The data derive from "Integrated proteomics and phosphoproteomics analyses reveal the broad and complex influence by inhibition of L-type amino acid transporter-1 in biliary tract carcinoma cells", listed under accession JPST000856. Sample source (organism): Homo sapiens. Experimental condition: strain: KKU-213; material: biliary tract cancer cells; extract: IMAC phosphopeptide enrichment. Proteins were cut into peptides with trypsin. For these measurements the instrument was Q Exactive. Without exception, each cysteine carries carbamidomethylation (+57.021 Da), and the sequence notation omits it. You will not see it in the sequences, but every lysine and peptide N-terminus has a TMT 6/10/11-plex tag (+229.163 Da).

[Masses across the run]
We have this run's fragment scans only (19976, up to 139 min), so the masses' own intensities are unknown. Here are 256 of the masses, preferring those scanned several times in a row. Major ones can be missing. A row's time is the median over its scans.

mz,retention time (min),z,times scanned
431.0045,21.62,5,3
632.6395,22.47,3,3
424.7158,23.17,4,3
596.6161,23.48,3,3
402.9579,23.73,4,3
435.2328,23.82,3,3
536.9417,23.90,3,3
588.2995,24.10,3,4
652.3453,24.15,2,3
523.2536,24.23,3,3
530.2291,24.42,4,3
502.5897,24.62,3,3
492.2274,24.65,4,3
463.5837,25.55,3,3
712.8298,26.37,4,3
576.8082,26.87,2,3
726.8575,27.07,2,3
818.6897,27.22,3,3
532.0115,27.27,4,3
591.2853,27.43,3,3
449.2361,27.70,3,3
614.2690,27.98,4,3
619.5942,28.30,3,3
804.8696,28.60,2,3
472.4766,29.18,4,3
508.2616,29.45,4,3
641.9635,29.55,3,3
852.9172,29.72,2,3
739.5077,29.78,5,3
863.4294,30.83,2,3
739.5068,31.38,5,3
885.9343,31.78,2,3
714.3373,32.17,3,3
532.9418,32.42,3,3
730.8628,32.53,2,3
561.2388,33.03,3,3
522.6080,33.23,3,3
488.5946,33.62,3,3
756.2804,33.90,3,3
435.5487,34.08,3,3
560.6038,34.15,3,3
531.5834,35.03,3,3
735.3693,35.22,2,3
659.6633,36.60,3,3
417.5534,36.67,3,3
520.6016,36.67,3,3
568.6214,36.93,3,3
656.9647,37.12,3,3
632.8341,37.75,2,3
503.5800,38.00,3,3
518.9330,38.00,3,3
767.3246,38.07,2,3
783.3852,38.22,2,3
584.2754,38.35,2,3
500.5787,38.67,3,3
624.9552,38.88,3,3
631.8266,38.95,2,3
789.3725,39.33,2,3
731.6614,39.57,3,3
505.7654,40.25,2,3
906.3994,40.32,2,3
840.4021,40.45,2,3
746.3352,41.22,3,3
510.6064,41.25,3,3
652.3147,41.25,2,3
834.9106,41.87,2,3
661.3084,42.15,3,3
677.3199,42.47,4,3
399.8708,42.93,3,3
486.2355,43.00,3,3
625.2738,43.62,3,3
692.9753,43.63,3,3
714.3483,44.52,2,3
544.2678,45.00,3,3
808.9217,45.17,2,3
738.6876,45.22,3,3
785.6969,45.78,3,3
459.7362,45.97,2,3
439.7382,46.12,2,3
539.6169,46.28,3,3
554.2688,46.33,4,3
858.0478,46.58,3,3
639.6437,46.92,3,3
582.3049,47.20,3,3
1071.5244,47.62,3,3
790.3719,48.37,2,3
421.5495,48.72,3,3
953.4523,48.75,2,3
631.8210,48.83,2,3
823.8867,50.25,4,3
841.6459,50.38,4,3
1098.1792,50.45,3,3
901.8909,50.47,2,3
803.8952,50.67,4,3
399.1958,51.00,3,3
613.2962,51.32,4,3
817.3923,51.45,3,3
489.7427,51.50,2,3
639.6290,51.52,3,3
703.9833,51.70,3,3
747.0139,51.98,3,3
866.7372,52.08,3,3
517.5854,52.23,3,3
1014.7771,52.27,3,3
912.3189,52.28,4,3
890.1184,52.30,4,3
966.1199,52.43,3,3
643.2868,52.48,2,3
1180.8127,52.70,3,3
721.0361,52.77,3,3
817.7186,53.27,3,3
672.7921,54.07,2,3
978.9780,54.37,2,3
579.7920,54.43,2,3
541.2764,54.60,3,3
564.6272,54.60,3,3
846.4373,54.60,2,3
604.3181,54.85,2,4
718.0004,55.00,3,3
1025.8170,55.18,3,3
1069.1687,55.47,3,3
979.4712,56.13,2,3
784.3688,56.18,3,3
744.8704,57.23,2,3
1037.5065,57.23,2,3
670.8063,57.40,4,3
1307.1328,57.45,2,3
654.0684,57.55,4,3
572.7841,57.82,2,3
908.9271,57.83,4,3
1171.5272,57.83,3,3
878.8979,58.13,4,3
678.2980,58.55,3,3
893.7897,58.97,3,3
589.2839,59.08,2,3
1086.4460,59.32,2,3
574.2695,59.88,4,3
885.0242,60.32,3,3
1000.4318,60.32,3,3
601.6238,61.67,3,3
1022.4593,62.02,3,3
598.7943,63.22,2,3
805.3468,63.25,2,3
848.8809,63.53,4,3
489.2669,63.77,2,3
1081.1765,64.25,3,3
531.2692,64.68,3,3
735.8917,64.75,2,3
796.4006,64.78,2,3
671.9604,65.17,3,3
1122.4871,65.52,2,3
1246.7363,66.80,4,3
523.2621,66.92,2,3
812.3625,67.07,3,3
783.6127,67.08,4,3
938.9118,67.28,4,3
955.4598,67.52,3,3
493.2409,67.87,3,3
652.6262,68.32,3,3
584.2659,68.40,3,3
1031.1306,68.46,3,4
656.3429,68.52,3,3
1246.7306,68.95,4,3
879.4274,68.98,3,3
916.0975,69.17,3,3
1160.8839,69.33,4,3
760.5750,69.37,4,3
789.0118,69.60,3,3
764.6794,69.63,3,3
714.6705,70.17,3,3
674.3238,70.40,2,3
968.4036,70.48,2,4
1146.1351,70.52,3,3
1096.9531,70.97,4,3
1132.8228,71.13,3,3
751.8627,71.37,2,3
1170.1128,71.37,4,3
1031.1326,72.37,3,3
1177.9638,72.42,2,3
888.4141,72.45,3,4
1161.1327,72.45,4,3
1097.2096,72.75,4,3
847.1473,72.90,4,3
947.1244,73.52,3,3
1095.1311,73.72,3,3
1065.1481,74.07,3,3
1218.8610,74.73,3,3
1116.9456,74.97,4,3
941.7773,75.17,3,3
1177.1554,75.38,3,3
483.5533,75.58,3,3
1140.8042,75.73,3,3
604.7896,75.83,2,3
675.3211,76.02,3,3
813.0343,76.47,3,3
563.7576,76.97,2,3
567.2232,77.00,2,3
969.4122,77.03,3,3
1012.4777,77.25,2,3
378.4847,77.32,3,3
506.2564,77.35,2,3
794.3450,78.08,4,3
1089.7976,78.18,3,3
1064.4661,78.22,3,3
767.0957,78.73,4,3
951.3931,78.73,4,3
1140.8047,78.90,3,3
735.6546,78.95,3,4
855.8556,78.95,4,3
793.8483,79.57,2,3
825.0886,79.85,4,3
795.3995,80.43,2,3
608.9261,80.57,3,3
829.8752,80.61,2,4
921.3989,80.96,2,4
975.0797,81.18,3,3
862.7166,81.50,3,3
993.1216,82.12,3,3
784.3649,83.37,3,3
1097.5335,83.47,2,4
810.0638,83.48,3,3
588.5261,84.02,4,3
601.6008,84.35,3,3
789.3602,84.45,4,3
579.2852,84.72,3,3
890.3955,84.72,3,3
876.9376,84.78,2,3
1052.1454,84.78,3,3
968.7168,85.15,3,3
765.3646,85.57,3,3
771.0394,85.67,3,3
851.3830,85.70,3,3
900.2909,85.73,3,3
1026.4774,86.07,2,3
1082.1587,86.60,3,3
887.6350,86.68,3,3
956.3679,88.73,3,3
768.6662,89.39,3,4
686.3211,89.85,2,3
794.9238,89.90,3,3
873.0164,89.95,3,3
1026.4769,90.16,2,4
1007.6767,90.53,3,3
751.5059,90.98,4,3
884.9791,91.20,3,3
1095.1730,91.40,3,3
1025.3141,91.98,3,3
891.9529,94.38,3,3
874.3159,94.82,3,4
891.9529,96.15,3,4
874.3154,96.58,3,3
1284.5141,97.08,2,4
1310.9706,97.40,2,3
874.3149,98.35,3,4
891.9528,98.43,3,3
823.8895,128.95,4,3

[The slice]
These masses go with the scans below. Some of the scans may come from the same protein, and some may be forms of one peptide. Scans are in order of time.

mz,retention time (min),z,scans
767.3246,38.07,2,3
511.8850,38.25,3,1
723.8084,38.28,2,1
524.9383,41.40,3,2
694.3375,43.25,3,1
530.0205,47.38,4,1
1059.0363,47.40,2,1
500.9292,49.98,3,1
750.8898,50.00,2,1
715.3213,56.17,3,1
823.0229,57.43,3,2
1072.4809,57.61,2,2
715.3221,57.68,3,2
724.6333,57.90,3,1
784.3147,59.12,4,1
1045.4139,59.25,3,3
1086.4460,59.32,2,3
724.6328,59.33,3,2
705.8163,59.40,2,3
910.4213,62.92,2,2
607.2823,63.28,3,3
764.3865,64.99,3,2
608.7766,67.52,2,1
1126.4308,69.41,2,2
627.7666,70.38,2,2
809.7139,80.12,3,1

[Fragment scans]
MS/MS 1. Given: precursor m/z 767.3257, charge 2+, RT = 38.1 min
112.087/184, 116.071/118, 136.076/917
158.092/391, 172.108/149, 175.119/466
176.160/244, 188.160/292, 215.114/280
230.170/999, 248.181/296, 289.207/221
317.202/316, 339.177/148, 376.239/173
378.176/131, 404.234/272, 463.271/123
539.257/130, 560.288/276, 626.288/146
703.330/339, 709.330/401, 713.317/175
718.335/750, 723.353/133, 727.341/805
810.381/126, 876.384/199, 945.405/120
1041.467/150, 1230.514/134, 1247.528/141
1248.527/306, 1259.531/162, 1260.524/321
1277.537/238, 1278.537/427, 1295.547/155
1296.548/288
Ion assignments: 175.119 is y(1) +R, 539.257 is y(5), 626.288 is y(6) +S, 713.317 is y(7) +S, 876.384 is y(8) +Y, 317.202 is b(1) +S, 404.234 is b(2) +S, 158.092 is y(1)-NH3, 215.114 is y(2)-NH3, 378.176 is y(3)-NH3, 945.405 is y(9)-H3PO4, 560.288 is b(4)-H3PO4, 723.353 is b(5)-H3PO4, 810.381 is b(6)-H3PO4, 1041.467 is b(9)-H3PO4, 289.207 is a(1), 376.239 is a(2), 463.271 is a(3), 718.335 is prec-H3PO4^2, 112.087 is imm. R-NH3, 136.076 is imm. Y, 230.170 is tag ion
Best match: SSSS[Phospho]YSSSGYGR (very likely, 90%); or SSS[Phospho]SYSSSGYGR (long shot, 5%)
The site of the modification is ambiguous.
Protein: Plectin (PLEC, Q15149)

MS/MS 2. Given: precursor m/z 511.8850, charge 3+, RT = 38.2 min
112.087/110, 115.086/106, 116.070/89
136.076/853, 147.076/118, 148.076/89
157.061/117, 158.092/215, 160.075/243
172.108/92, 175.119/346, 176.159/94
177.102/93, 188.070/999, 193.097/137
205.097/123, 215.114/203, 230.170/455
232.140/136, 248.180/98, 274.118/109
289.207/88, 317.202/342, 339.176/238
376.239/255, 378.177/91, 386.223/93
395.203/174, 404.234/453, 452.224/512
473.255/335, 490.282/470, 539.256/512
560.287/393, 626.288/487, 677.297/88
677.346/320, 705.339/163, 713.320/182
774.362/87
Ion assignments: 175.119 is y(1) +R, 232.140 is y(2) +G, 395.203 is y(3) +Y, 452.224 is y(4) +G, 539.256 is y(5) +S, 626.288 is y(6) +S, 713.320 is y(7) +S, 317.202 is b(1) +S, 404.234 is b(2) +S, 158.092 is y(1)-NH3, 215.114 is y(2)-NH3, 378.177 is y(3)-NH3, 386.223 is b(2)-H2O, 473.255 is b(3)-H3PO4, 560.287 is b(4)-H3PO4, 289.207 is a(1), 376.239 is a(2), 112.087 is imm. R-NH3, 136.076 is imm. Y, 230.170 is tag ion
Best match: SSS[Phospho]SYSSSGYGR (toss-up, 50%); or SSSS[Phospho]YSSSGYGR (toss-up, 40%); or SS[Phospho]SSYSSSGYGR (long shot, 5%)
The site of the modification is ambiguous.
Protein: Plectin (PLEC, Q15149)

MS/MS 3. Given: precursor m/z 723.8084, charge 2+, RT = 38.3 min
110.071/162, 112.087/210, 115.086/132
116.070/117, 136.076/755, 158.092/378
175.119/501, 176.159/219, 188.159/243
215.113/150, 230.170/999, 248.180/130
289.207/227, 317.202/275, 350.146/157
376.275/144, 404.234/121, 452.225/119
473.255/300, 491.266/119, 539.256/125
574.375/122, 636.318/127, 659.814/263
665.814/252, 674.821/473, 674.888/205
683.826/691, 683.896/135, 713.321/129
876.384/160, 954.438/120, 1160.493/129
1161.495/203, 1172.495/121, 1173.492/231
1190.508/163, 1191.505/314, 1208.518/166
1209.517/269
Compared with scan 1, the neutral mass is about 87.03 Da lighter. Shared peaks include scan 1's b(1), b(2), y(1), y(5), y(7) and y(8).
Ion assignments: 175.119 is y(1) +R, 452.225 is y(4) +GYG, 539.256 is y(5) +S, 713.321 is y(7) +SS, 876.384 is y(8) +Y, 317.202 is b(1) +S, 404.234 is b(2) +S, 158.092 is y(1)-NH3, 215.113 is y(2)-NH3, 473.255 is b(3)-H3PO4, 636.318 is b(4)-H3PO4, 954.438 is b(8)-H3PO4, 289.207 is a(1), 674.821 is prec-H3PO4^2, 112.087 is imm. R-NH3, 136.076 is imm. Y, 230.170 is tag ion
Best match: SSS[Phospho]YSSSGYGR (very likely, 90%)
Protein: Plectin (PLEC, Q15149)

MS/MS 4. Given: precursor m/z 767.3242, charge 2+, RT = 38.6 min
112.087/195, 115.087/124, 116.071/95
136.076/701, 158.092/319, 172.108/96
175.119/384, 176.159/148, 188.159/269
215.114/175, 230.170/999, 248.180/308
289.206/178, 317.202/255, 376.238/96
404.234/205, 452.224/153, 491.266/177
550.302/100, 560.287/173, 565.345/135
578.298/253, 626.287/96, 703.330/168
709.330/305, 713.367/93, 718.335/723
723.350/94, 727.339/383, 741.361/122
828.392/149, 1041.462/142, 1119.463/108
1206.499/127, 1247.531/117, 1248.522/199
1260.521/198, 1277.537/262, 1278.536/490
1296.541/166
Same precursor as scan 1. A modification may sit on another residue here, which would move the fragments between the two sites. The peaks in common include scan 1's b(1), b(2) and y(1).
Ion assignments: 175.119 is y(1) +R, 452.224 is y(4) +GYG, 317.202 is b(1) +S, 404.234 is b(2) +S, 491.266 is b(3) +S, 578.298 is b(4) +S, 741.361 is b(5) +Y, 828.392 is b(6) +S, 158.092 is y(1)-NH3, 215.114 is y(2)-NH3, 1119.463 is y(11)-H3PO4, 560.287 is b(4)-H2O, 723.350 is b(5)-H2O, 1041.462 is b(9)-H3PO4, 289.206 is a(1), 376.238 is a(2), 550.302 is a(4), 713.367 is a(5), 718.335 is prec-H3PO4^2, 112.087 is imm. R-NH3, 136.076 is imm. Y, 230.170 is tag ion
Best match: SSSSYSSS[Phospho]GYGR (toss-up, 55%); or SSSSYS[Phospho]SSGYGR (long shot, 30%); or SSSSYSS[Phospho]SGYGR (long shot, 15%)
The site of the modification is ambiguous.
Protein: Plectin (PLEC, Q15149)

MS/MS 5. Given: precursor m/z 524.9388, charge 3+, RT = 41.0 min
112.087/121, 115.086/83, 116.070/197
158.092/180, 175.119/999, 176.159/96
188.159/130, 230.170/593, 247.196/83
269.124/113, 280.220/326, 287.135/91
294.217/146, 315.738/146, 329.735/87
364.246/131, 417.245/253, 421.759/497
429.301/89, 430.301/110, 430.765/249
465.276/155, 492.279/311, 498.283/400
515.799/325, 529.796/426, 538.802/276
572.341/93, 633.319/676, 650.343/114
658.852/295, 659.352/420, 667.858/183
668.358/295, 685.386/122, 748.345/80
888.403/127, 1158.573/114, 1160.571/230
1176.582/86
Ion assignments: 175.119 is y(1) +R, 417.245 is y(3) +LE, 633.319 is y(5) +SE, 748.345 is y(6) +D, 294.217 is b(1)^2 +K, 329.735 is b(2)^2 +A, 158.092 is y(1)-NH3, 287.135 is y(2)-NH3, 888.403 is y(8)-H3PO4, 364.246 is b(3)-H3PO4^2, 421.759 is b(4)-H3PO4^2, 465.276 is b(5)-H3PO4^2, 529.796 is b(6)-H3PO4^2, 492.279 is prec-H3PO4^3, 112.087 is imm. R-NH3, 230.170 is tag ion
Best match: KAS[Phospho]DSELER (near certain, 99%)
Protein: Plectin (PLEC, Q15149)

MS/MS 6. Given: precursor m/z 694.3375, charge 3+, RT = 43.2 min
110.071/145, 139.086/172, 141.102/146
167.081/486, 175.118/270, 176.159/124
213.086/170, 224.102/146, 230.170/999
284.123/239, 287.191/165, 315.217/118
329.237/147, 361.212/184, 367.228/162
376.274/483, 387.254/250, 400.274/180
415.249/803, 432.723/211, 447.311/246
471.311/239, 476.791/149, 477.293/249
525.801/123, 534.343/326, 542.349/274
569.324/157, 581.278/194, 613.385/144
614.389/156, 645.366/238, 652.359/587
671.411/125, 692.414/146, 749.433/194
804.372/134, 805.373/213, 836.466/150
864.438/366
Ion assignments: 376.274 is y(1) +K, 447.311 is y(2) +A, 534.343 is y(3) +S, 692.414 is y(5) +GT, 749.433 is y(6) +G, 836.466 is y(7) +S, 287.191 is b(1) +G, 415.249 is b(2) +Q, 569.324 is b(4) +PG, 652.359 is b(5)-H3PO4, 864.438 is b(7)-H3PO4, 387.254 is a(2), 284.123 is DPA internal, 230.170 is tag ion
Best match: GQPGT[Phospho]PDPADSGGTSAK (near certain, 99%)
Protein: Small subunit processome component 20 homolog (UTP20, O75691)

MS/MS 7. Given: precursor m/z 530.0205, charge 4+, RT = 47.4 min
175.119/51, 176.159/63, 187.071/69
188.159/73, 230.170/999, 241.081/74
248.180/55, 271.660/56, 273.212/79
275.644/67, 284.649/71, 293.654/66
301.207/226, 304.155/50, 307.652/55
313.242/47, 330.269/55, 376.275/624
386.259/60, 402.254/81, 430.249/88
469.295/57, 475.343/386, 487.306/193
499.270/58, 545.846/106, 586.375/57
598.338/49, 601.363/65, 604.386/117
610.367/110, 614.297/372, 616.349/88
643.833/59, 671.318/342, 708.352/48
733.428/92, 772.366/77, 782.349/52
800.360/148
Ion assignments: 376.275 is y(1) +K, 475.343 is y(2) +V, 604.386 is y(3) +E, 733.428 is y(4) +E, 545.846 is y(5)^2 +K, 610.367 is y(6)^2 +E, 301.207 is b(1) +A, 430.249 is b(2) +E, 586.375 is y(3)-H2O, 601.363 is y(6)-H2O^2, 499.270 is b(3)-H3PO4, 614.297 is b(4)-H3PO4, 671.318 is b(5)-H3PO4, 800.360 is b(6)-H3PO4, 643.833 is b(8)-H3PO4^2, 708.352 is b(9)-H3PO4^2, 273.212 is a(1), 402.254 is a(2), 187.071 is GE internal, 469.295 is EK-H2O internal, 487.306 is EK internal, 598.338 is EEK-H2O internal, 616.349 is EEK internal, 230.170 is tag ion
Best match: AES[Phospho]DGEEKEEVK (near certain, 99%)
Protein: Small subunit processome component 20 homolog (UTP20, O75691)

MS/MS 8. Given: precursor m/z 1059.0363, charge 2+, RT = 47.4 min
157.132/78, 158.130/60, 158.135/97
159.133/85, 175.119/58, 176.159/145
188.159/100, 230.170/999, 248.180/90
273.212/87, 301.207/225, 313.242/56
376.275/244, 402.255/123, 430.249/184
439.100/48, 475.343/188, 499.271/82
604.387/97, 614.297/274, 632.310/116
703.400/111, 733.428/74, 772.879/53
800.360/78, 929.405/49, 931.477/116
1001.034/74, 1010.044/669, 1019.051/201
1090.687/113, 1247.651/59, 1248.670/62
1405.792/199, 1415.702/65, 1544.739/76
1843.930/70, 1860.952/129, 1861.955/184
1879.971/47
The same neutral mass as scan 7, in a different charge state and at about the same time. The peaks in common include that scan's b(1), b(2), y(1), y(2), y(3) and y(4).
Ion assignments: 376.275 is y(1) +K, 475.343 is y(2) +V, 604.387 is y(3) +E, 733.428 is y(4) +E, 1090.687 is y(5) +K, 1405.792 is y(8) +GEE, 703.400 is y(8)^2, 301.207 is b(1) +A, 430.249 is b(2) +E, 499.271 is b(3)-H3PO4, 614.297 is b(4)-H3PO4, 800.360 is b(6)-H3PO4, 929.405 is b(7)-H3PO4, 1415.702 is b(9)-H3PO4, 1544.739 is b(10)-H3PO4, 772.879 is b(10)-H3PO4^2, 273.212 is a(1), 402.255 is a(2), 1010.044 is prec-H3PO4^2, 230.170 is tag ion
Best match: AES[Phospho]DGEEKEEVK (near certain, 99%)
Protein: Small subunit processome component 20 homolog (UTP20, O75691)

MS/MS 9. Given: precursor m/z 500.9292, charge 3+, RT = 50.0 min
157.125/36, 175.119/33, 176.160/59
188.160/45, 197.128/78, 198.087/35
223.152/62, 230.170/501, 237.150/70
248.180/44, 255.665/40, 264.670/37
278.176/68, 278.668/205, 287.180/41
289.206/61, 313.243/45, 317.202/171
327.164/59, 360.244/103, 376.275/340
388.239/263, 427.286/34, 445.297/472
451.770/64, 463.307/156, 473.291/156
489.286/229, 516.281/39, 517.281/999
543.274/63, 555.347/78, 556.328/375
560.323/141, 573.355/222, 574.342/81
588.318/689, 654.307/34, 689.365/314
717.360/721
Ion assignments: 376.275 is y(1) +K, 543.274 is y(2) +S[Phospho], 317.202 is b(1) +S, 388.239 is b(2) +A, 517.281 is b(3) +E, 588.318 is b(4) +A, 717.360 is b(5) +E, 445.297 is y(2)-H3PO4, 223.152 is y(2)-H3PO4^2, 573.355 is y(3)-H3PO4, 654.307 is y(3)-NH3, 287.180 is y(3)-H3PO4^2, 327.164 is y(3)-H2O^2, 289.206 is a(1), 360.244 is a(2), 489.286 is a(3), 560.323 is a(4), 689.365 is a(5), 230.170 is tag ion
Best match: SAEAELQS[Phospho]K (near certain, 99%)
Protein: Plectin (PLEC, Q15149)

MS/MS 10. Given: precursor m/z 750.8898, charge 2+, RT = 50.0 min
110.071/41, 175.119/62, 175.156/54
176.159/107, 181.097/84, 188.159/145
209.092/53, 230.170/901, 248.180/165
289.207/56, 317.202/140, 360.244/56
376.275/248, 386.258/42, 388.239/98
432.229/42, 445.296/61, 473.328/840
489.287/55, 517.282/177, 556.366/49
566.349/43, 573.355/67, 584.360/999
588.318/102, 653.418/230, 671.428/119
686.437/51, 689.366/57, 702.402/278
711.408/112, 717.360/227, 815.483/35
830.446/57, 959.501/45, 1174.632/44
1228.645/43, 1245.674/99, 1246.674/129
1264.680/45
Same neutral mass as scan 9, at another charge and at about the same time. The peaks in common include scan 9's b(1), b(2), b(3), b(4), b(5) and y(1).
Ion assignments: 376.275 is y(1) +K, 317.202 is b(1) +S, 388.239 is b(2) +A, 517.282 is b(3) +E, 588.318 is b(4) +A, 717.360 is b(5) +E, 830.446 is b(6) +L, 445.296 is y(2)-H3PO4, 573.355 is y(3)-H3PO4, 686.437 is y(4)-H3PO4, 815.483 is y(5)-H3PO4, 289.207 is a(1), 360.244 is a(2), 489.287 is a(3), 689.366 is a(5), 230.170 is tag ion
Best match: SAEAELQS[Phospho]K (near certain, 99%)
Protein: Plectin (PLEC, Q15149)

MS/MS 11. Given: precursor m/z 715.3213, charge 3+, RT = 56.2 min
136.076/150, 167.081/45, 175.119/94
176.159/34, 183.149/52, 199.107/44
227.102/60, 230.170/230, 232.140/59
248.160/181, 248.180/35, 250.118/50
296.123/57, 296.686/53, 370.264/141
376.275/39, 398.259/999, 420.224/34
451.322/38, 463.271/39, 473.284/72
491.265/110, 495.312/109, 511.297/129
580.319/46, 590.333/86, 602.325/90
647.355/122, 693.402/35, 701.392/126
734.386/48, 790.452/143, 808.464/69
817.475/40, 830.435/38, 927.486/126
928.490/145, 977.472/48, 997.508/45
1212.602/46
Ion assignments: 175.119 is y(1) +R, 491.265 is b(3) +SSS, 590.333 is b(4) +V, 647.355 is b(5) +G, 734.386 is b(6) +S, 511.297 is y(5)-H3PO4, 808.464 is y(8)-H3PO4, 977.472 is b(9)-H3PO4, 463.271 is a(3), 136.076 is imm. Y, 230.170 is tag ion
Best match: SSSVGSSSS[Phospho]YPISPAVS[Phospho]R (long shot, 20%); or SSSVGSS[Phospho]SSYPISPAVS[Phospho]R (long shot, 15%); or SSSVGSSS[Phospho]SYPISPAVS[Phospho]R (long shot, 15%); or SSSVGSSSSY[Phospho]PISPAVS[Phospho]R (long shot, 10%)
The site of the modification is ambiguous.
Protein: Plectin (PLEC, Q15149), if the peptide is right

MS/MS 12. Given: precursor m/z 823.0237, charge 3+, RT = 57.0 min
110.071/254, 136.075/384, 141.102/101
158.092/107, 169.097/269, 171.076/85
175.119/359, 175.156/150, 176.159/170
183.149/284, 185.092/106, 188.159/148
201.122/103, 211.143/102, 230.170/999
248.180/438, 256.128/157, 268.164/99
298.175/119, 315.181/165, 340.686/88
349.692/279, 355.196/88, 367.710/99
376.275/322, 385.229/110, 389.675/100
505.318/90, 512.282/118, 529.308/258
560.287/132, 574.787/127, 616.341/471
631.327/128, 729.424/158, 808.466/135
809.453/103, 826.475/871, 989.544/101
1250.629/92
Ion assignments: 175.119 is y(1) +R, 529.308 is y(5), 616.341 is y(6) +S, 729.424 is y(7) +I, 826.475 is y(8) +P, 989.544 is y(9) +Y, 1250.629 is y(12) +SSS, 158.092 is y(1)-NH3, 512.282 is y(5)-NH3, 808.466 is y(8)-H2O, 809.453 is y(8)-NH3, 315.181 is b(4)-H3PO4^2, 256.128 is SPA internal, 268.164 is PAV internal, 298.175 is PIS internal, 355.196 is SPAV internal, 136.075 is imm. Y, 230.170 is tag ion
Best match: SRSS[Phospho]S[Phospho]VGS[Phospho]SSSYPISPAVSR (long shot, 35%); or SRS[Phospho]SS[Phospho]VGS[Phospho]SSSYPISPAVSR (long shot, 15%); or SRSS[Phospho]S[Phospho]VGSSSS[Phospho]YPISPAVSR (long shot, 10%); or SRSS[Phospho]S[Phospho]VGSSS[Phospho]SYPISPAVSR (long shot, 5%)
The site of the modification is ambiguous.
Protein: Plectin (PLEC, Q15149), if the peptide is right

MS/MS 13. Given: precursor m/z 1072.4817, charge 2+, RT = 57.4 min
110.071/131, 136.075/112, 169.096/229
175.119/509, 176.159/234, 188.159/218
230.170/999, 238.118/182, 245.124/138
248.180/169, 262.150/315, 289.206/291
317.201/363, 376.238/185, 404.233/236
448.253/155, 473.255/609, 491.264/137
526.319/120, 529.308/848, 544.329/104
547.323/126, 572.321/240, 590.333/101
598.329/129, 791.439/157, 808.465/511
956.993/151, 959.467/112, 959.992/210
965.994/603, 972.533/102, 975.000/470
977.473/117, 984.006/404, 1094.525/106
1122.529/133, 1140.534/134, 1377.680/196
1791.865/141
Ion assignments: 175.119 is y(1) +R, 262.150 is y(2) +S, 529.308 is y(5) +PAV, 317.201 is b(1) +S, 404.233 is b(2) +S, 491.264 is b(3) +S, 590.333 is b(4) +V, 245.124 is y(2)-NH3, 598.329 is y(6)-H3PO4, 808.465 is y(8)-H3PO4, 473.255 is b(3)-H2O, 572.321 is b(4)-H2O, 977.473 is b(9)-H3PO4, 1140.534 is b(10)-H3PO4, 289.206 is a(1), 376.238 is a(2), 169.096 is PA internal, 136.075 is imm. Y, 230.170 is tag ion
Best match: SSSVGS[Phospho]SSSYPIS[Phospho]PAVSR (toss-up, 55%); or SSSVGSS[Phospho]SSYPIS[Phospho]PAVSR (long shot, 20%); or SSSVGSSS[Phospho]SYPIS[Phospho]PAVSR (long shot, 10%); or SSSVGSSSS[Phospho]YPIS[Phospho]PAVSR (long shot, 10%)
The site of the modification is ambiguous.
Protein: Plectin (PLEC, Q15149)

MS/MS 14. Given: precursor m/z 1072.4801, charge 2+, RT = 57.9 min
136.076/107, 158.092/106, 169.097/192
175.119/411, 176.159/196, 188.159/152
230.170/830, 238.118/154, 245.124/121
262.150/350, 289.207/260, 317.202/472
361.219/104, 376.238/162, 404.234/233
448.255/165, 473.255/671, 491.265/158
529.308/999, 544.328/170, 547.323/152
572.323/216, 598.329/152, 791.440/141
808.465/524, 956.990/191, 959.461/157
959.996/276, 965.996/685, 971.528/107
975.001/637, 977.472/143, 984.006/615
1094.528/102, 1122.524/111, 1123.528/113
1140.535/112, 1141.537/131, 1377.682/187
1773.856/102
Ion assignments: 175.119 is y(1) +R, 262.150 is y(2) +S, 361.219 is y(3) +V, 529.308 is y(5) +PA, 317.202 is b(1) +S, 404.234 is b(2) +S, 491.265 is b(3) +S, 158.092 is y(1)-NH3, 245.124 is y(2)-NH3, 598.329 is y(6)-H3PO4, 808.465 is y(8)-H3PO4, 971.528 is y(9)-H3PO4, 473.255 is b(3)-H2O, 572.323 is b(4)-H2O, 977.472 is b(9)-H3PO4, 1140.535 is b(10)-H3PO4, 289.207 is a(1), 376.238 is a(2), 169.097 is PA internal, 136.076 is imm. Y, 230.170 is tag ion, 1141.537 is b(10)-H3PO4 13C
Best match: SSSVGS[Phospho]SSSYPIS[Phospho]PAVSR (toss-up, 50%); or SSSVGSS[Phospho]SSYPIS[Phospho]PAVSR (long shot, 15%); or SSSVGSSSS[Phospho]YPIS[Phospho]PAVSR (long shot, 10%); or SSSVGSSS[Phospho]SYPIS[Phospho]PAVSR (long shot, 10%)
The site of the modification is ambiguous.
Protein: Plectin (PLEC, Q15149)

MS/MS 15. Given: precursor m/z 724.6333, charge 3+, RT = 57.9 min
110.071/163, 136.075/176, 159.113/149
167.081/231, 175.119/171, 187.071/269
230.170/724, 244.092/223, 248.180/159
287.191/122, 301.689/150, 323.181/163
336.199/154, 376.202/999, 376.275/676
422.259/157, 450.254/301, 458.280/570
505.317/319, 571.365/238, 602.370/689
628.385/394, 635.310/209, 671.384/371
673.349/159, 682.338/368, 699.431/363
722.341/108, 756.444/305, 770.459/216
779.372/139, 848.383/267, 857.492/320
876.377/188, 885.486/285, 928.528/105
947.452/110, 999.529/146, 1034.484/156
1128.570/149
Ion assignments: 175.119 is y(1) +R, 635.310 is y(7), 722.341 is y(8) +S, 287.191 is b(1) +G, 450.254 is b(2) +Y, 848.383 is y(10)-H3PO4, 947.452 is y(11)-H3PO4, 1034.484 is y(12)-H3PO4, 682.338 is b(4)-H3PO4, 422.259 is a(2), 136.075 is imm. Y, 230.170 is tag ion
Best match: GYYS[Phospho]PYSVS[Phospho]GSGSTAGSR (very likely, 95%)
Protein: Plectin (PLEC, Q15149)

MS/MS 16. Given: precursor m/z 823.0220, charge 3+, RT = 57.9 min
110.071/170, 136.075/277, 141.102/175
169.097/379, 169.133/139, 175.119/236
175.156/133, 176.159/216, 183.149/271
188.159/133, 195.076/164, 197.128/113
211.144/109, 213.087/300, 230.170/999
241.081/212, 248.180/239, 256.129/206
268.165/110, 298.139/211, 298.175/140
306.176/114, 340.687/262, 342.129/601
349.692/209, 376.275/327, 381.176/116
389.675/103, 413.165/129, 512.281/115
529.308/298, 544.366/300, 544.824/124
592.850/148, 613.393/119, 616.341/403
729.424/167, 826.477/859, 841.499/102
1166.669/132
Ion assignments: 175.119 is y(1) +R, 529.308 is y(5), 616.341 is y(6) +S, 729.424 is y(7) +I, 826.477 is y(8) +P, 512.281 is y(5)-NH3, 256.129 is SPA internal, 268.165 is PAV internal, 298.175 is PIS internal, 136.075 is imm. Y, 230.170 is tag ion
Best match: SRS[Phospho]S[Phospho]SVGSSS[Phospho]SYPISPAVSR (long shot, 5%); or SRS[Phospho]S[Phospho]SVGSSSS[Phospho]YPISPAVSR (long shot, 5%); or S[Phospho]RSS[Phospho]SVGSSSS[Phospho]YPISPAVSR (long shot, 5%); or S[Phospho]RSS[Phospho]SVGSSS[Phospho]SYPISPAVSR (long shot, 5%)
The site of the modification is ambiguous.
Protein: Plectin (PLEC, Q15149), if the peptide is right

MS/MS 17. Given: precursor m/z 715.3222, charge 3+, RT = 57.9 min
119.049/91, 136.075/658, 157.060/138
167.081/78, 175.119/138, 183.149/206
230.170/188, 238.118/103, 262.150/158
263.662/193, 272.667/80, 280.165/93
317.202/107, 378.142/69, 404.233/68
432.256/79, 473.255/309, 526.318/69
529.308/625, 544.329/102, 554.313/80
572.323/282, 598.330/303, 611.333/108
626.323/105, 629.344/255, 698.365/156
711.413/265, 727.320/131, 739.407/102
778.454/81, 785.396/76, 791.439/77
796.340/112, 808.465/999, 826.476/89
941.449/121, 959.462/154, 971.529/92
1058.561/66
Ion assignments: 175.119 is y(1) +R, 262.150 is y(2) +S, 432.256 is y(4) +AV, 529.308 is y(5) +P, 317.202 is b(1) +S, 404.233 is b(2) +S, 727.320 is b(5) +S[Phospho]VG, 598.330 is y(6)-H3PO4, 711.413 is y(7)-H3PO4, 808.465 is y(8)-H3PO4, 971.529 is y(9)-H3PO4, 1058.561 is y(10)-H3PO4, 473.255 is b(3)-H3PO4, 572.323 is b(4)-H3PO4, 629.344 is b(5)-H3PO4, 796.340 is b(6)-H2O, 378.142 is PIS[Phospho] internal, 136.075 is imm. Y, 230.170 is tag ion
Best match: SSS[Phospho]VGSSSSYPIS[Phospho]PAVSR (very likely, 95%)
Protein: Plectin (PLEC, Q15149)

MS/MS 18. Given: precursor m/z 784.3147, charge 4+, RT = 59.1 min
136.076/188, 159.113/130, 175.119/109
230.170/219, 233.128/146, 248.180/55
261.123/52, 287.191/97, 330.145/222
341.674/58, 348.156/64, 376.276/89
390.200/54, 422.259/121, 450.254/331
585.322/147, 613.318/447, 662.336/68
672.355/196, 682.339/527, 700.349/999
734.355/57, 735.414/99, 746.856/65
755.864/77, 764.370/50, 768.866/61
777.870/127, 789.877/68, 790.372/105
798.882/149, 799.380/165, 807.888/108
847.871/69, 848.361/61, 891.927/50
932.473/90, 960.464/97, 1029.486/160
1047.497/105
Ion assignments: no ion series assigned
Best match: none found

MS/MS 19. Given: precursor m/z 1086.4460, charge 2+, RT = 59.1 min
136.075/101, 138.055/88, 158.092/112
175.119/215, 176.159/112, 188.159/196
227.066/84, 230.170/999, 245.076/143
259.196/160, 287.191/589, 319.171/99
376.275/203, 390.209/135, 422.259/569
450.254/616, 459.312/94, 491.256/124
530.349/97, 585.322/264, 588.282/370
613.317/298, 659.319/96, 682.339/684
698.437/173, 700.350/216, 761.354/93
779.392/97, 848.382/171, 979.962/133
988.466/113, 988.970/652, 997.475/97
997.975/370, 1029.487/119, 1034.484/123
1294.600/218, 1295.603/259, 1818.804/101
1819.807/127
Same neutral mass as scan 15, at another charge. A modification may sit on another residue here, which would move the fragments between the two sites. Recurring here: that scan's b(1), b(2) and y(1).
Ion assignments: 175.119 is y(1) +R, 319.171 is y(3) +GS, 390.209 is y(4) +A, 491.256 is y(5) +T, 287.191 is b(1) +G, 450.254 is b(2) +Y, 613.317 is b(3) +Y, 158.092 is y(1)-NH3, 761.354 is y(9)-H3PO4, 848.382 is y(10)-H3PO4, 1034.484 is y(12)-H3PO4, 1294.600 is y(14)-H3PO4, 682.339 is b(4)-H3PO4, 779.392 is b(5)-H3PO4, 1029.487 is b(7)-H3PO4, 259.196 is a(1), 422.259 is a(2), 585.322 is a(3), 136.075 is imm. Y, 230.170 is tag ion, 1295.603 is y(14)-H3PO4 13C
Best match: GYYS[Phospho]PYSVSGSGS[Phospho]TAGSR (toss-up, 50%); or GYYS[Phospho]PYSVSGS[Phospho]GSTAGSR (long shot, 35%); or GYYS[Phospho]PYSVS[Phospho]GSGSTAGSR (long shot, 5%)
The site of the modification is ambiguous.
Protein: Plectin (PLEC, Q15149)

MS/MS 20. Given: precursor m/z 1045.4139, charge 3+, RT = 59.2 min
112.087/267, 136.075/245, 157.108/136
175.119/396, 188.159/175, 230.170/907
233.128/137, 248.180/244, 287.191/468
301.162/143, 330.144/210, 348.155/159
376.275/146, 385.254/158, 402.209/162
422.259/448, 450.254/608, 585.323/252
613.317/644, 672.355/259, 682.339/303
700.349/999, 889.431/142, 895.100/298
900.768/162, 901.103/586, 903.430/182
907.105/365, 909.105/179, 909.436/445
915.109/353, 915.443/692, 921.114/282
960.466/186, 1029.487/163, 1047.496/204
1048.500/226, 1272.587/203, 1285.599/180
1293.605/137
Ion assignments: 175.119 is y(1) +R, 287.191 is b(1) +G, 450.254 is b(2) +Y, 613.317 is b(3) +Y, 700.349 is b(4) +S, 960.466 is b(6) +PY, 1047.496 is b(7) +S, 157.108 is y(1)-H2O, 301.162 is y(3)-H3PO4, 402.209 is y(4)-H3PO4, 682.339 is b(4)-H2O, 1029.487 is b(7)-H2O, 422.259 is a(2), 585.323 is a(3), 672.355 is a(4), 330.144 is YSP-H2O internal, 348.155 is YSP internal, 112.087 is imm. R-NH3, 136.075 is imm. Y, 230.170 is tag ion, 1048.500 is b(7) 13C
Best match: GYYSPYSVSGS[Phospho]GS[Phospho]TAGSRT[Phospho]GSRTGS[Phospho]R (long shot, 15%); or GYYSPYSVSGS[Phospho]GS[Phospho]T[Phospho]AGSRTGSRTGS[Phospho]R (long shot, 15%); or GYYSPYSVSGSGS[Phospho]T[Phospho]AGSRT[Phospho]GSRTGS[Phospho]R (long shot, 10%); or GYYSPYSVSGS[Phospho]GST[Phospho]AGSRT[Phospho]GSRTGS[Phospho]R (long shot, 10%)
The site of the modification is ambiguous.
Protein: Plectin (PLEC, Q15149), if the peptide is right

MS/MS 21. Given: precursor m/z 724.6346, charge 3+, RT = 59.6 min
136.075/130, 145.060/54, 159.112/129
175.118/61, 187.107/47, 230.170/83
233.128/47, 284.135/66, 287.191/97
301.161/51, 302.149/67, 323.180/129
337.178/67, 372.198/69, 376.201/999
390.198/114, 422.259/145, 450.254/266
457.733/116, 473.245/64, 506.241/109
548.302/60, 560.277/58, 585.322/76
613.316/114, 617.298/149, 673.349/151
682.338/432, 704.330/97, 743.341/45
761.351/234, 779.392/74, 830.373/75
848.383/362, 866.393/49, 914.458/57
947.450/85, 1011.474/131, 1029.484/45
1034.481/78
The same precursor as scan 15, but 2 min later. A modification may sit on another residue here, which would move the fragments between the two sites. Recurring here: scan 15's b(1), b(2) and y(1).
Ion assignments: 175.118 is y(1) +R, 287.191 is b(1) +G, 450.254 is b(2) +Y, 613.316 is b(3) +Y, 301.161 is y(3)-H3PO4, 372.198 is y(4)-H3PO4, 473.245 is y(5)-H3PO4, 560.277 is y(6)-H3PO4, 617.298 is y(7)-H3PO4, 704.330 is y(8)-H3PO4, 761.351 is y(9)-H3PO4, 848.383 is y(10)-H3PO4, 947.450 is y(11)-H3PO4, 1034.481 is y(12)-H3PO4, 682.338 is b(4)-H3PO4, 779.392 is b(5)-H3PO4, 1029.484 is b(7)-H3PO4, 422.259 is a(2), 585.322 is a(3), 145.060 is SG internal, 159.112 is SV-CO internal, 187.107 is SV internal, 136.075 is imm. Y, 230.170 is tag ion
Best match: GYYS[Phospho]PYSVSGSGSTAGS[Phospho]R (very likely, 95%)
Protein: Plectin (PLEC, Q15149)

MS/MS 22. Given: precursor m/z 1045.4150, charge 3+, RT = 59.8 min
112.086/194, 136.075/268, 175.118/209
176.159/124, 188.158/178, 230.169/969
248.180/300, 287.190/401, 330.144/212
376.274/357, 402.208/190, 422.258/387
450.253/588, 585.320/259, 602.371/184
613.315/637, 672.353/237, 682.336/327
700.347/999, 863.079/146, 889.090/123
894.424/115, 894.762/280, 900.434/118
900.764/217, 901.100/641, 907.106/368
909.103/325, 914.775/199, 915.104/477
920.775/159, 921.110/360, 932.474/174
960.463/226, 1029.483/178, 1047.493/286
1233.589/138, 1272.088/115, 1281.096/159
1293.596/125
Ion assignments: 175.118 is y(1) +R, 287.190 is b(1) +G, 450.253 is b(2) +Y, 613.315 is b(3) +Y, 700.347 is b(4) +S, 960.463 is b(6) +PY, 1047.493 is b(7) +S, 1233.589 is b(9) +VS, 402.208 is y(4)-H3PO4, 682.336 is b(4)-H2O, 1029.483 is b(7)-H2O, 422.258 is a(2), 585.320 is a(3), 672.353 is a(4), 932.474 is a(6), 112.086 is imm. R-NH3, 136.075 is imm. Y, 230.169 is tag ion
Best match: GYYSPYSVSGS[Phospho]GS[Phospho]TAGS[Phospho]RTGSRTGS[Phospho]R (long shot, 15%); or GYYSPYSVSGS[Phospho]GST[Phospho]AGS[Phospho]RTGSRTGS[Phospho]R (long shot, 10%); or GYYSPYSVSGS[Phospho]GS[Phospho]T[Phospho]AGSRTGSRTGS[Phospho]R (long shot, 10%); or GYYSPYSVSGS[Phospho]GS[Phospho]TAGS[Phospho]RTGSRT[Phospho]GSR (long shot, 10%)
The site of the modification is ambiguous.
Protein: Plectin (PLEC, Q15149), if the peptide is right

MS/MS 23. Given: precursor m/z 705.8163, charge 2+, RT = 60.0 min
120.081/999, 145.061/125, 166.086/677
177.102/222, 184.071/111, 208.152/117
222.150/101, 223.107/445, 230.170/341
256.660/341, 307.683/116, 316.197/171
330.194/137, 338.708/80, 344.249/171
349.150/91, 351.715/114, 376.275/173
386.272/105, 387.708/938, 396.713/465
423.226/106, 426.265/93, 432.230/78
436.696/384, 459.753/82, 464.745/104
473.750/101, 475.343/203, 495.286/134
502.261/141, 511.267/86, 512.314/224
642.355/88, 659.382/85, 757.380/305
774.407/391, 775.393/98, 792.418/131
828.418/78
Ion assignments: 166.086 is y(1) +F, 223.107 is y(2) +G, 386.272 is b(1) +R, 436.696 is b(5)^2, 349.150 is y(4)-H2O, 426.265 is b(2)-NH3, 512.314 is b(3)-H3PO4, 659.382 is b(4)-H3PO4, 774.407 is b(5)-H3PO4, 387.708 is b(5)-H3PO4^2, 423.226 is b(6)-H3PO4^2, 473.750 is b(7)-H3PO4^2, 502.261 is b(8)-H3PO4^2, 145.061 is GS internal, 120.081 is imm. F, 230.170 is tag ion
Best match: RGS[Phospho]FDATGSGF (near certain, 98%)
Protein: Plectin (PLEC, Q15149)

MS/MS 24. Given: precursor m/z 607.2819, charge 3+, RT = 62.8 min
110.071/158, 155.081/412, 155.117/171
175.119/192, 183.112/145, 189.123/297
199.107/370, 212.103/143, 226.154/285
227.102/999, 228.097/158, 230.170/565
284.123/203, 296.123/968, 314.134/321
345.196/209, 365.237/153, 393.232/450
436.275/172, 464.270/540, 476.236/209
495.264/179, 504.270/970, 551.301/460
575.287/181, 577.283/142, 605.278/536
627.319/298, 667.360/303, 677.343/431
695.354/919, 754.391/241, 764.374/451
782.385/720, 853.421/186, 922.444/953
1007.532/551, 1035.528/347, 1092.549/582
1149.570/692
Ion assignments: 189.123 is y(2) +VA, 476.236 is y(5) +ESA, 393.232 is b(1) +Y, 464.270 is b(2) +A, 551.301 is b(3) +S, 695.354 is b(5) +GS, 782.385 is b(6) +S, 853.421 is b(7) +A, 677.343 is b(5)-H2O, 764.374 is b(6)-H2O, 922.444 is b(8)-H3PO4, 1035.528 is b(9)-H3PO4, 1092.549 is b(10)-H3PO4, 1149.570 is b(11)-H3PO4, 365.237 is a(1), 436.275 is a(2), 667.360 is a(5), 754.391 is a(6), 155.081 is GP internal, 199.107 is PE-CO internal, 212.103 is GGP internal, 227.102 is PE internal, 284.123 is GPE internal, 296.123 is PES-H2O internal, 314.134 is PES internal, 230.170 is tag ion
Best match: YASGSSAS[Phospho]LGGPESAVA (near certain, 99%)
Protein: Plectin (PLEC, Q15149)

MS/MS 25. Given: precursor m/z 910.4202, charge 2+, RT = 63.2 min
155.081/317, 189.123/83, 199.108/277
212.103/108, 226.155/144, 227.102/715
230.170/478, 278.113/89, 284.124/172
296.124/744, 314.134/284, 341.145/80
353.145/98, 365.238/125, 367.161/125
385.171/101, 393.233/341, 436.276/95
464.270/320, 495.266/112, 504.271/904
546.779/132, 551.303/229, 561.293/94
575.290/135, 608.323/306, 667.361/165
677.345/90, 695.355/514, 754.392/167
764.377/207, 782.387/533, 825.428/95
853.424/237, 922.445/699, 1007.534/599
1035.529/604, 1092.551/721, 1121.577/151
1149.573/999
The same neutral mass as scan 24, in a different charge state and at about the same time. Recurring here: scan 24's b(1), b(2), b(3), b(5), b(6), b(7) and y(2).
Ion assignments: 189.123 is y(2) +VA, 393.233 is b(1) +Y, 464.270 is b(2) +A, 551.303 is b(3) +S, 608.323 is b(4) +G, 695.355 is b(5) +S, 782.387 is b(6) +S, 853.424 is b(7) +A, 677.345 is b(5)-H2O, 764.377 is b(6)-H2O, 922.445 is b(8)-H3PO4, 1035.529 is b(9)-H3PO4, 1092.551 is b(10)-H3PO4, 1149.573 is b(11)-H3PO4, 365.238 is a(1), 436.276 is a(2), 667.361 is a(5), 754.392 is a(6), 825.428 is a(7), 155.081 is GP internal, 199.108 is PE-CO internal, 212.103 is GGP internal, 227.102 is PE internal, 284.124 is GPE internal, 296.124 is PES-H2O internal, 314.134 is PES internal, 341.145 is GGPE internal, 385.171 is PESA internal, 230.170 is tag ion
Best match: YASGSSAS[Phospho]LGGPESAVA (near certain, 99%)
Protein: Plectin (PLEC, Q15149)

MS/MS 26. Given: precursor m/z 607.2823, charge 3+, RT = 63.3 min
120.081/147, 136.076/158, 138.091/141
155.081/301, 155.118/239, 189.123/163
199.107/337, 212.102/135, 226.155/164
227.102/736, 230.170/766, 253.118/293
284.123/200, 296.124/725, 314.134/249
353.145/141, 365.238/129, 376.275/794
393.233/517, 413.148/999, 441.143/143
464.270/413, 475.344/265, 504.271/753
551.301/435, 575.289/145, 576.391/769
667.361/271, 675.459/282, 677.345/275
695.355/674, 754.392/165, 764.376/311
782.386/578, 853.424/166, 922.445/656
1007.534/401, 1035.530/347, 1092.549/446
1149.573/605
Same neutral mass as scan 25, in a different charge state and at about the same time. Shared peaks include that scan's b(1), b(2), b(3), b(5), b(6), b(7) and y(2).
Ion assignments: 189.123 is y(2) +VA, 393.233 is b(1) +Y, 464.270 is b(2) +A, 551.301 is b(3) +S, 695.355 is b(5) +GS, 782.386 is b(6) +S, 853.424 is b(7) +A, 677.345 is b(5)-H2O, 764.376 is b(6)-H2O, 922.445 is b(8)-H3PO4, 1035.530 is b(9)-H3PO4, 1092.549 is b(10)-H3PO4, 1149.573 is b(11)-H3PO4, 365.238 is a(1), 667.361 is a(5), 754.392 is a(6), 212.102 is GGP internal, 284.123 is GPE internal, 296.124 is PES-H2O internal, 314.134 is PES internal, 136.076 is imm. Y, 230.170 is tag ion
Best match: YASGSSAS[Phospho]LGGPESAVA (near certain, 99%)
Protein: Plectin (PLEC, Q15149)

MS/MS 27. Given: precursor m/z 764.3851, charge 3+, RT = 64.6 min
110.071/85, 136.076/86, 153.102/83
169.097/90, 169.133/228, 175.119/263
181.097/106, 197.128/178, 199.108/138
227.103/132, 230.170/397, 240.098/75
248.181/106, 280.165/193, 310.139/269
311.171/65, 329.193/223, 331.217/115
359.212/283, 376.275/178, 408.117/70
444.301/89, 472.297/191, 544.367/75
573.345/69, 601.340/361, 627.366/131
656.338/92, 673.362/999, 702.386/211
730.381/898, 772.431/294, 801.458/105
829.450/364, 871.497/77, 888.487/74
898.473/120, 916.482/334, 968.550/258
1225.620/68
Ion assignments: 175.119 is y(1) +R, 673.362 is y(6), 772.431 is y(7) +V, 871.497 is y(8) +V, 968.550 is y(9) +P, 359.212 is b(1) +E, 472.297 is b(2) +L, 601.340 is b(3) +E, 730.381 is b(4) +E, 829.450 is b(5) +V, 916.482 is b(6) +S, 656.338 is y(6)-NH3, 898.473 is b(6)-H2O, 1225.620 is b(9)-H3PO4, 331.217 is a(1), 444.301 is a(2), 573.345 is a(3), 702.386 is a(4), 801.458 is a(5), 888.487 is a(6), 169.097 is PA internal, 169.133 is PV-CO internal, 197.128 is PV internal, 199.108 is PE-CO internal, 227.103 is PE internal, 408.117 is PET[Phospho] internal, 230.170 is tag ion
Best match: ELEEVSPET[Phospho]PVVPATTQR (very likely, 95%)
Protein: Plectin (PLEC, Q15149)

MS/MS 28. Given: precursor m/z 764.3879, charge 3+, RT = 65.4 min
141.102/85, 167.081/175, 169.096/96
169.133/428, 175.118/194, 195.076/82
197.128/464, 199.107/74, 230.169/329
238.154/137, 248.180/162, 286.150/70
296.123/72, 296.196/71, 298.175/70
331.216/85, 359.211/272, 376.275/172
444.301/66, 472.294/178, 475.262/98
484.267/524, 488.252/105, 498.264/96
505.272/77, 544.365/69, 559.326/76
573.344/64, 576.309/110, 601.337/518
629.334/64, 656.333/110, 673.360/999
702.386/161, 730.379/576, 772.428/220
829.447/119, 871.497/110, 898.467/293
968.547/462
The same precursor as scan 27. A modification may sit on another residue here, which would move the fragments between the two sites. Recurring here: that scan's b(3), b(4), b(5), y(1), y(6), y(7), y(8) and y(9).
Ion assignments: 175.118 is y(1) +R, 505.272 is y(4) +TTQ, 576.309 is y(5) +A, 673.360 is y(6) +P, 772.428 is y(7) +V, 871.497 is y(8) +V, 968.547 is y(9) +P, 359.211 is b(1) +E, 472.294 is b(2) +L, 601.337 is b(3) +E, 730.379 is b(4) +E, 829.447 is b(5) +V, 286.150 is y(2)-NH3, 656.333 is y(6)-NH3, 898.467 is b(6)-H3PO4, 331.216 is a(1), 444.301 is a(2), 573.344 is a(3), 702.386 is a(4), 141.102 is PA-CO internal, 169.096 is PA internal, 169.133 is PV-CO internal, 197.128 is PV internal, 199.107 is TP internal, 296.196 is PVV internal, 298.175 is TPV internal, 230.169 is tag ion
Best match: ELEEVS[Phospho]PETPVVPATTQR (very likely, 95%); or ELEEVSPET[Phospho]PVVPATTQR (long shot, 5%)
The site of the modification is ambiguous.
Protein: Plectin (PLEC, Q15149)

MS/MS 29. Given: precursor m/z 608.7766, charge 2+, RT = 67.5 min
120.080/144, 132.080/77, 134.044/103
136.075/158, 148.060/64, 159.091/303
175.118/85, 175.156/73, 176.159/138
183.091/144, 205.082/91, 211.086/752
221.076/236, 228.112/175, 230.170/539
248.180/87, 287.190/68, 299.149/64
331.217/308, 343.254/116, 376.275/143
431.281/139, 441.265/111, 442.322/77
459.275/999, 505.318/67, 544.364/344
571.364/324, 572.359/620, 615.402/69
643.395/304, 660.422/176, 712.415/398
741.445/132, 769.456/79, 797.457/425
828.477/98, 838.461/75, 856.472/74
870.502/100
Ion assignments: 134.044 is y(1) +D, 221.076 is y(2) +S, 331.217 is b(1) +T, 459.275 is b(2) +Q, 572.359 is b(3) +L, 643.395 is b(4) +A, 441.265 is b(2)-H2O, 712.415 is b(5)-H3PO4, 431.281 is a(2), 544.364 is a(3), 615.402 is a(4), 159.091 is imm. W, 230.170 is tag ion
Best match: TQLAS[Phospho]WSD (near certain, 98%)
Protein: Plectin (PLEC, Q15149)

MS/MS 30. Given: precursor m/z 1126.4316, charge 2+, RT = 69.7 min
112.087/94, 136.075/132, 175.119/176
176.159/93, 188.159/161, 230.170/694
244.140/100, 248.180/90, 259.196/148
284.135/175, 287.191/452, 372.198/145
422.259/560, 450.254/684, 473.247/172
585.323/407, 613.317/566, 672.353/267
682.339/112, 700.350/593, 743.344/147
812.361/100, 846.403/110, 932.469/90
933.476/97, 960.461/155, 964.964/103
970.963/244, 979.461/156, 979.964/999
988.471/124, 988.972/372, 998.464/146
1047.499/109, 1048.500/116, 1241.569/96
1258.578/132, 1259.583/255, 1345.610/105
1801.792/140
Ion assignments: 175.119 is y(1) +R, 287.191 is b(1) +G, 450.254 is b(2) +Y, 613.317 is b(3) +Y, 700.350 is b(4) +S, 960.461 is b(6) +PY, 1047.499 is b(7) +S, 244.140 is y(2)-H3PO4, 372.198 is y(4)-H3PO4, 473.247 is y(5)-H3PO4, 682.339 is b(4)-H2O, 259.196 is a(1), 422.259 is a(2), 585.323 is a(3), 672.353 is a(4), 932.469 is a(6), 112.087 is imm. R-NH3, 136.075 is imm. Y, 230.170 is tag ion, 933.476 is a(6) 13C, 1048.500 is b(7) 13C
Best match: GYYSPYSVS[Phospho]GSGS[Phospho]TAGS[Phospho]R (long shot, 30%); or GYYSPYSVS[Phospho]GS[Phospho]GSTAGS[Phospho]R (long shot, 30%); or GYYSPYSVSGS[Phospho]GS[Phospho]TAGS[Phospho]R (long shot, 15%)
The site of the modification is ambiguous.
Protein: Plectin (PLEC, Q15149), if the peptide is right

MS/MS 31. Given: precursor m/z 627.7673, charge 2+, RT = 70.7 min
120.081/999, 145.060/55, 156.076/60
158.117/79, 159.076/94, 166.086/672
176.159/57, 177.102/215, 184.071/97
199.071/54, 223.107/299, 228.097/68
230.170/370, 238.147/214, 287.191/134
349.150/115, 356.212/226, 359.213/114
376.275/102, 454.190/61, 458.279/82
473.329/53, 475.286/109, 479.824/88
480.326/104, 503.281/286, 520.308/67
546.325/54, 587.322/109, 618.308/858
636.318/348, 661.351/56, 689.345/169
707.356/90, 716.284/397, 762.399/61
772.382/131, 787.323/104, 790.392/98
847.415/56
Ion assignments: 166.086 is y(1) +F, 223.107 is y(2) +G, 287.191 is b(1) +G, 454.190 is b(2) +S[Phospho], 716.284 is b(4) +FD, 787.323 is b(5) +A, 349.150 is y(4)-H2O, 356.212 is b(2)-H3PO4, 503.281 is b(3)-H3PO4, 618.308 is b(4)-H3PO4, 689.345 is b(5)-H3PO4, 790.392 is b(6)-H3PO4, 847.415 is b(7)-H3PO4, 145.060 is GS internal, 159.076 is TG internal, 120.081 is imm. F, 230.170 is tag ion
Best match: GS[Phospho]FDATGSGF (near certain, 99%)
Protein: Plectin (PLEC, Q15149)

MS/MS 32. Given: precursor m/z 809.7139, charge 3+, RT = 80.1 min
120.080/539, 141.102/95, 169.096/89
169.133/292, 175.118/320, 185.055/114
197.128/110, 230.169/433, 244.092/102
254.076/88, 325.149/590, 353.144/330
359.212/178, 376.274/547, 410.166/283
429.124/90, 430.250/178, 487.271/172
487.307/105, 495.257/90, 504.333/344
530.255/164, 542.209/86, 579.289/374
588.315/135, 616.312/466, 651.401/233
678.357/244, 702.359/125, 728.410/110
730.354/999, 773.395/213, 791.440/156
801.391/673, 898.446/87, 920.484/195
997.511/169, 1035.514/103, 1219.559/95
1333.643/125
Ion assignments: 175.118 is y(1) +R, 579.289 is y(5), 678.357 is y(6) +V, 791.440 is y(7) +L, 920.484 is y(8) +E, 1035.514 is y(9) +D, 359.212 is b(1) +E, 430.250 is b(2) +A, 487.271 is b(3) +G, 616.312 is b(4) +E, 730.354 is b(5) +N, 801.391 is b(6) +A, 898.446 is b(7) +P, 997.511 is b(8) +V, 1219.559 is y(11)-H3PO4, 588.315 is a(4), 702.359 is a(5), 773.395 is a(6), 141.102 is AP-CO internal, 169.096 is AP internal, 169.133 is PV-CO internal, 197.128 is PV internal, 244.092 is EN internal, 230.169 is tag ion
Best match: EAGENAPVLS[Phospho]DDELVSMSVR (near certain, 99%)
Protein: Transcription factor MafK (MAFK, O60675)

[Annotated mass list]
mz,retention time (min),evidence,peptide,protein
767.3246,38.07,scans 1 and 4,SSSS[Phospho]YSSSGYGR (site uncertain),PLEC
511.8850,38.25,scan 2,SSS[Phospho]SYSSSGYGR (site uncertain),PLEC
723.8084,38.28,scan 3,SSS[Phospho]YSSSGYGR,PLEC
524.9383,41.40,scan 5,KAS[Phospho]DSELER,PLEC
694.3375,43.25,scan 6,GQPGT[Phospho]PDPADSGGTSAK,UTP20
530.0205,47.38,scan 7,AES[Phospho]DGEEKEEVK,UTP20
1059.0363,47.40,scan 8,AES[Phospho]DGEEKEEVK,UTP20
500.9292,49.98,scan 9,SAEAELQS[Phospho]K,PLEC
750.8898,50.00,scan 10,SAEAELQS[Phospho]K,PLEC
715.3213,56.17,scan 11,SSSVGSSSS[Phospho]YPISPAVS[Phospho]R (only a guess),"PLEC, if the peptide is right"
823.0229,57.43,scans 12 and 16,SRSS[Phospho]S[Phospho]VGS[Phospho]SSSYPISPAVSR (only a guess),"PLEC, if the peptide is right"
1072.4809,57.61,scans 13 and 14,SSSVGS[Phospho]SSSYPIS[Phospho]PAVSR (site uncertain),PLEC
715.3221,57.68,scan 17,SSS[Phospho]VGSSSSYPIS[Phospho]PAVSR,PLEC
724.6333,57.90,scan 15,GYYS[Phospho]PYSVS[Phospho]GSGSTAGSR,PLEC
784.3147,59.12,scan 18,not assigned,-
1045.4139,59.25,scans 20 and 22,GYYSPYSVSGS[Phospho]GS[Phospho]TAGSRT[Phospho]GSRTGS[Phospho]R (only a guess),"PLEC, if the peptide is right"
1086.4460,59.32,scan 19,GYYS[Phospho]PYSVSGSGS[Phospho]TAGSR (site uncertain),PLEC
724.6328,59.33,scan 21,GYYS[Phospho]PYSVSGSGSTAGS[Phospho]R,PLEC
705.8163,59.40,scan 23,RGS[Phospho]FDATGSGF,PLEC
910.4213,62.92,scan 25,YASGSSAS[Phospho]LGGPESAVA,PLEC
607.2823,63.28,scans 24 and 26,YASGSSAS[Phospho]LGGPESAVA,PLEC
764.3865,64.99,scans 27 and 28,ELEEVSPET[Phospho]PVVPATTQR,PLEC
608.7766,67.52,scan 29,TQLAS[Phospho]WSD,PLEC
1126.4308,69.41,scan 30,GYYSPYSVS[Phospho]GSGS[Phospho]TAGS[Phospho]R (only a guess),"PLEC, if the peptide is right"
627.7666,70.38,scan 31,GS[Phospho]FDATGSGF,PLEC
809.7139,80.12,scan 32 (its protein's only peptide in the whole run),EAGENAPVLS[Phospho]DDELVSMSVR,MAFK (rests on one peptide)

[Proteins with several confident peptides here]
- Scans 1, 2, 3, 4, 5, 9, 10, 13, 14, 15, 17, 19, 21, 23, 24, 25, 26, 27, 28, 29 and 31: 11 peptides of Plectin (PLEC, Q15149). These scans cover residues 144-161, 1710-1718, 2037-2045, 4384-4409, 4610-4627, 4640-4650, 4655-4666 and 4668-4684 of its 4684 residues. Scans 11, 12, 16, 20, 22 and 30 may belong here too.
- Scans 6, 7 and 8: 2 peptides of Small subunit processome component 20 homolog (UTP20, O75691). These scans cover residues 1737-1753 and 2599-2610 of its 2785 residues.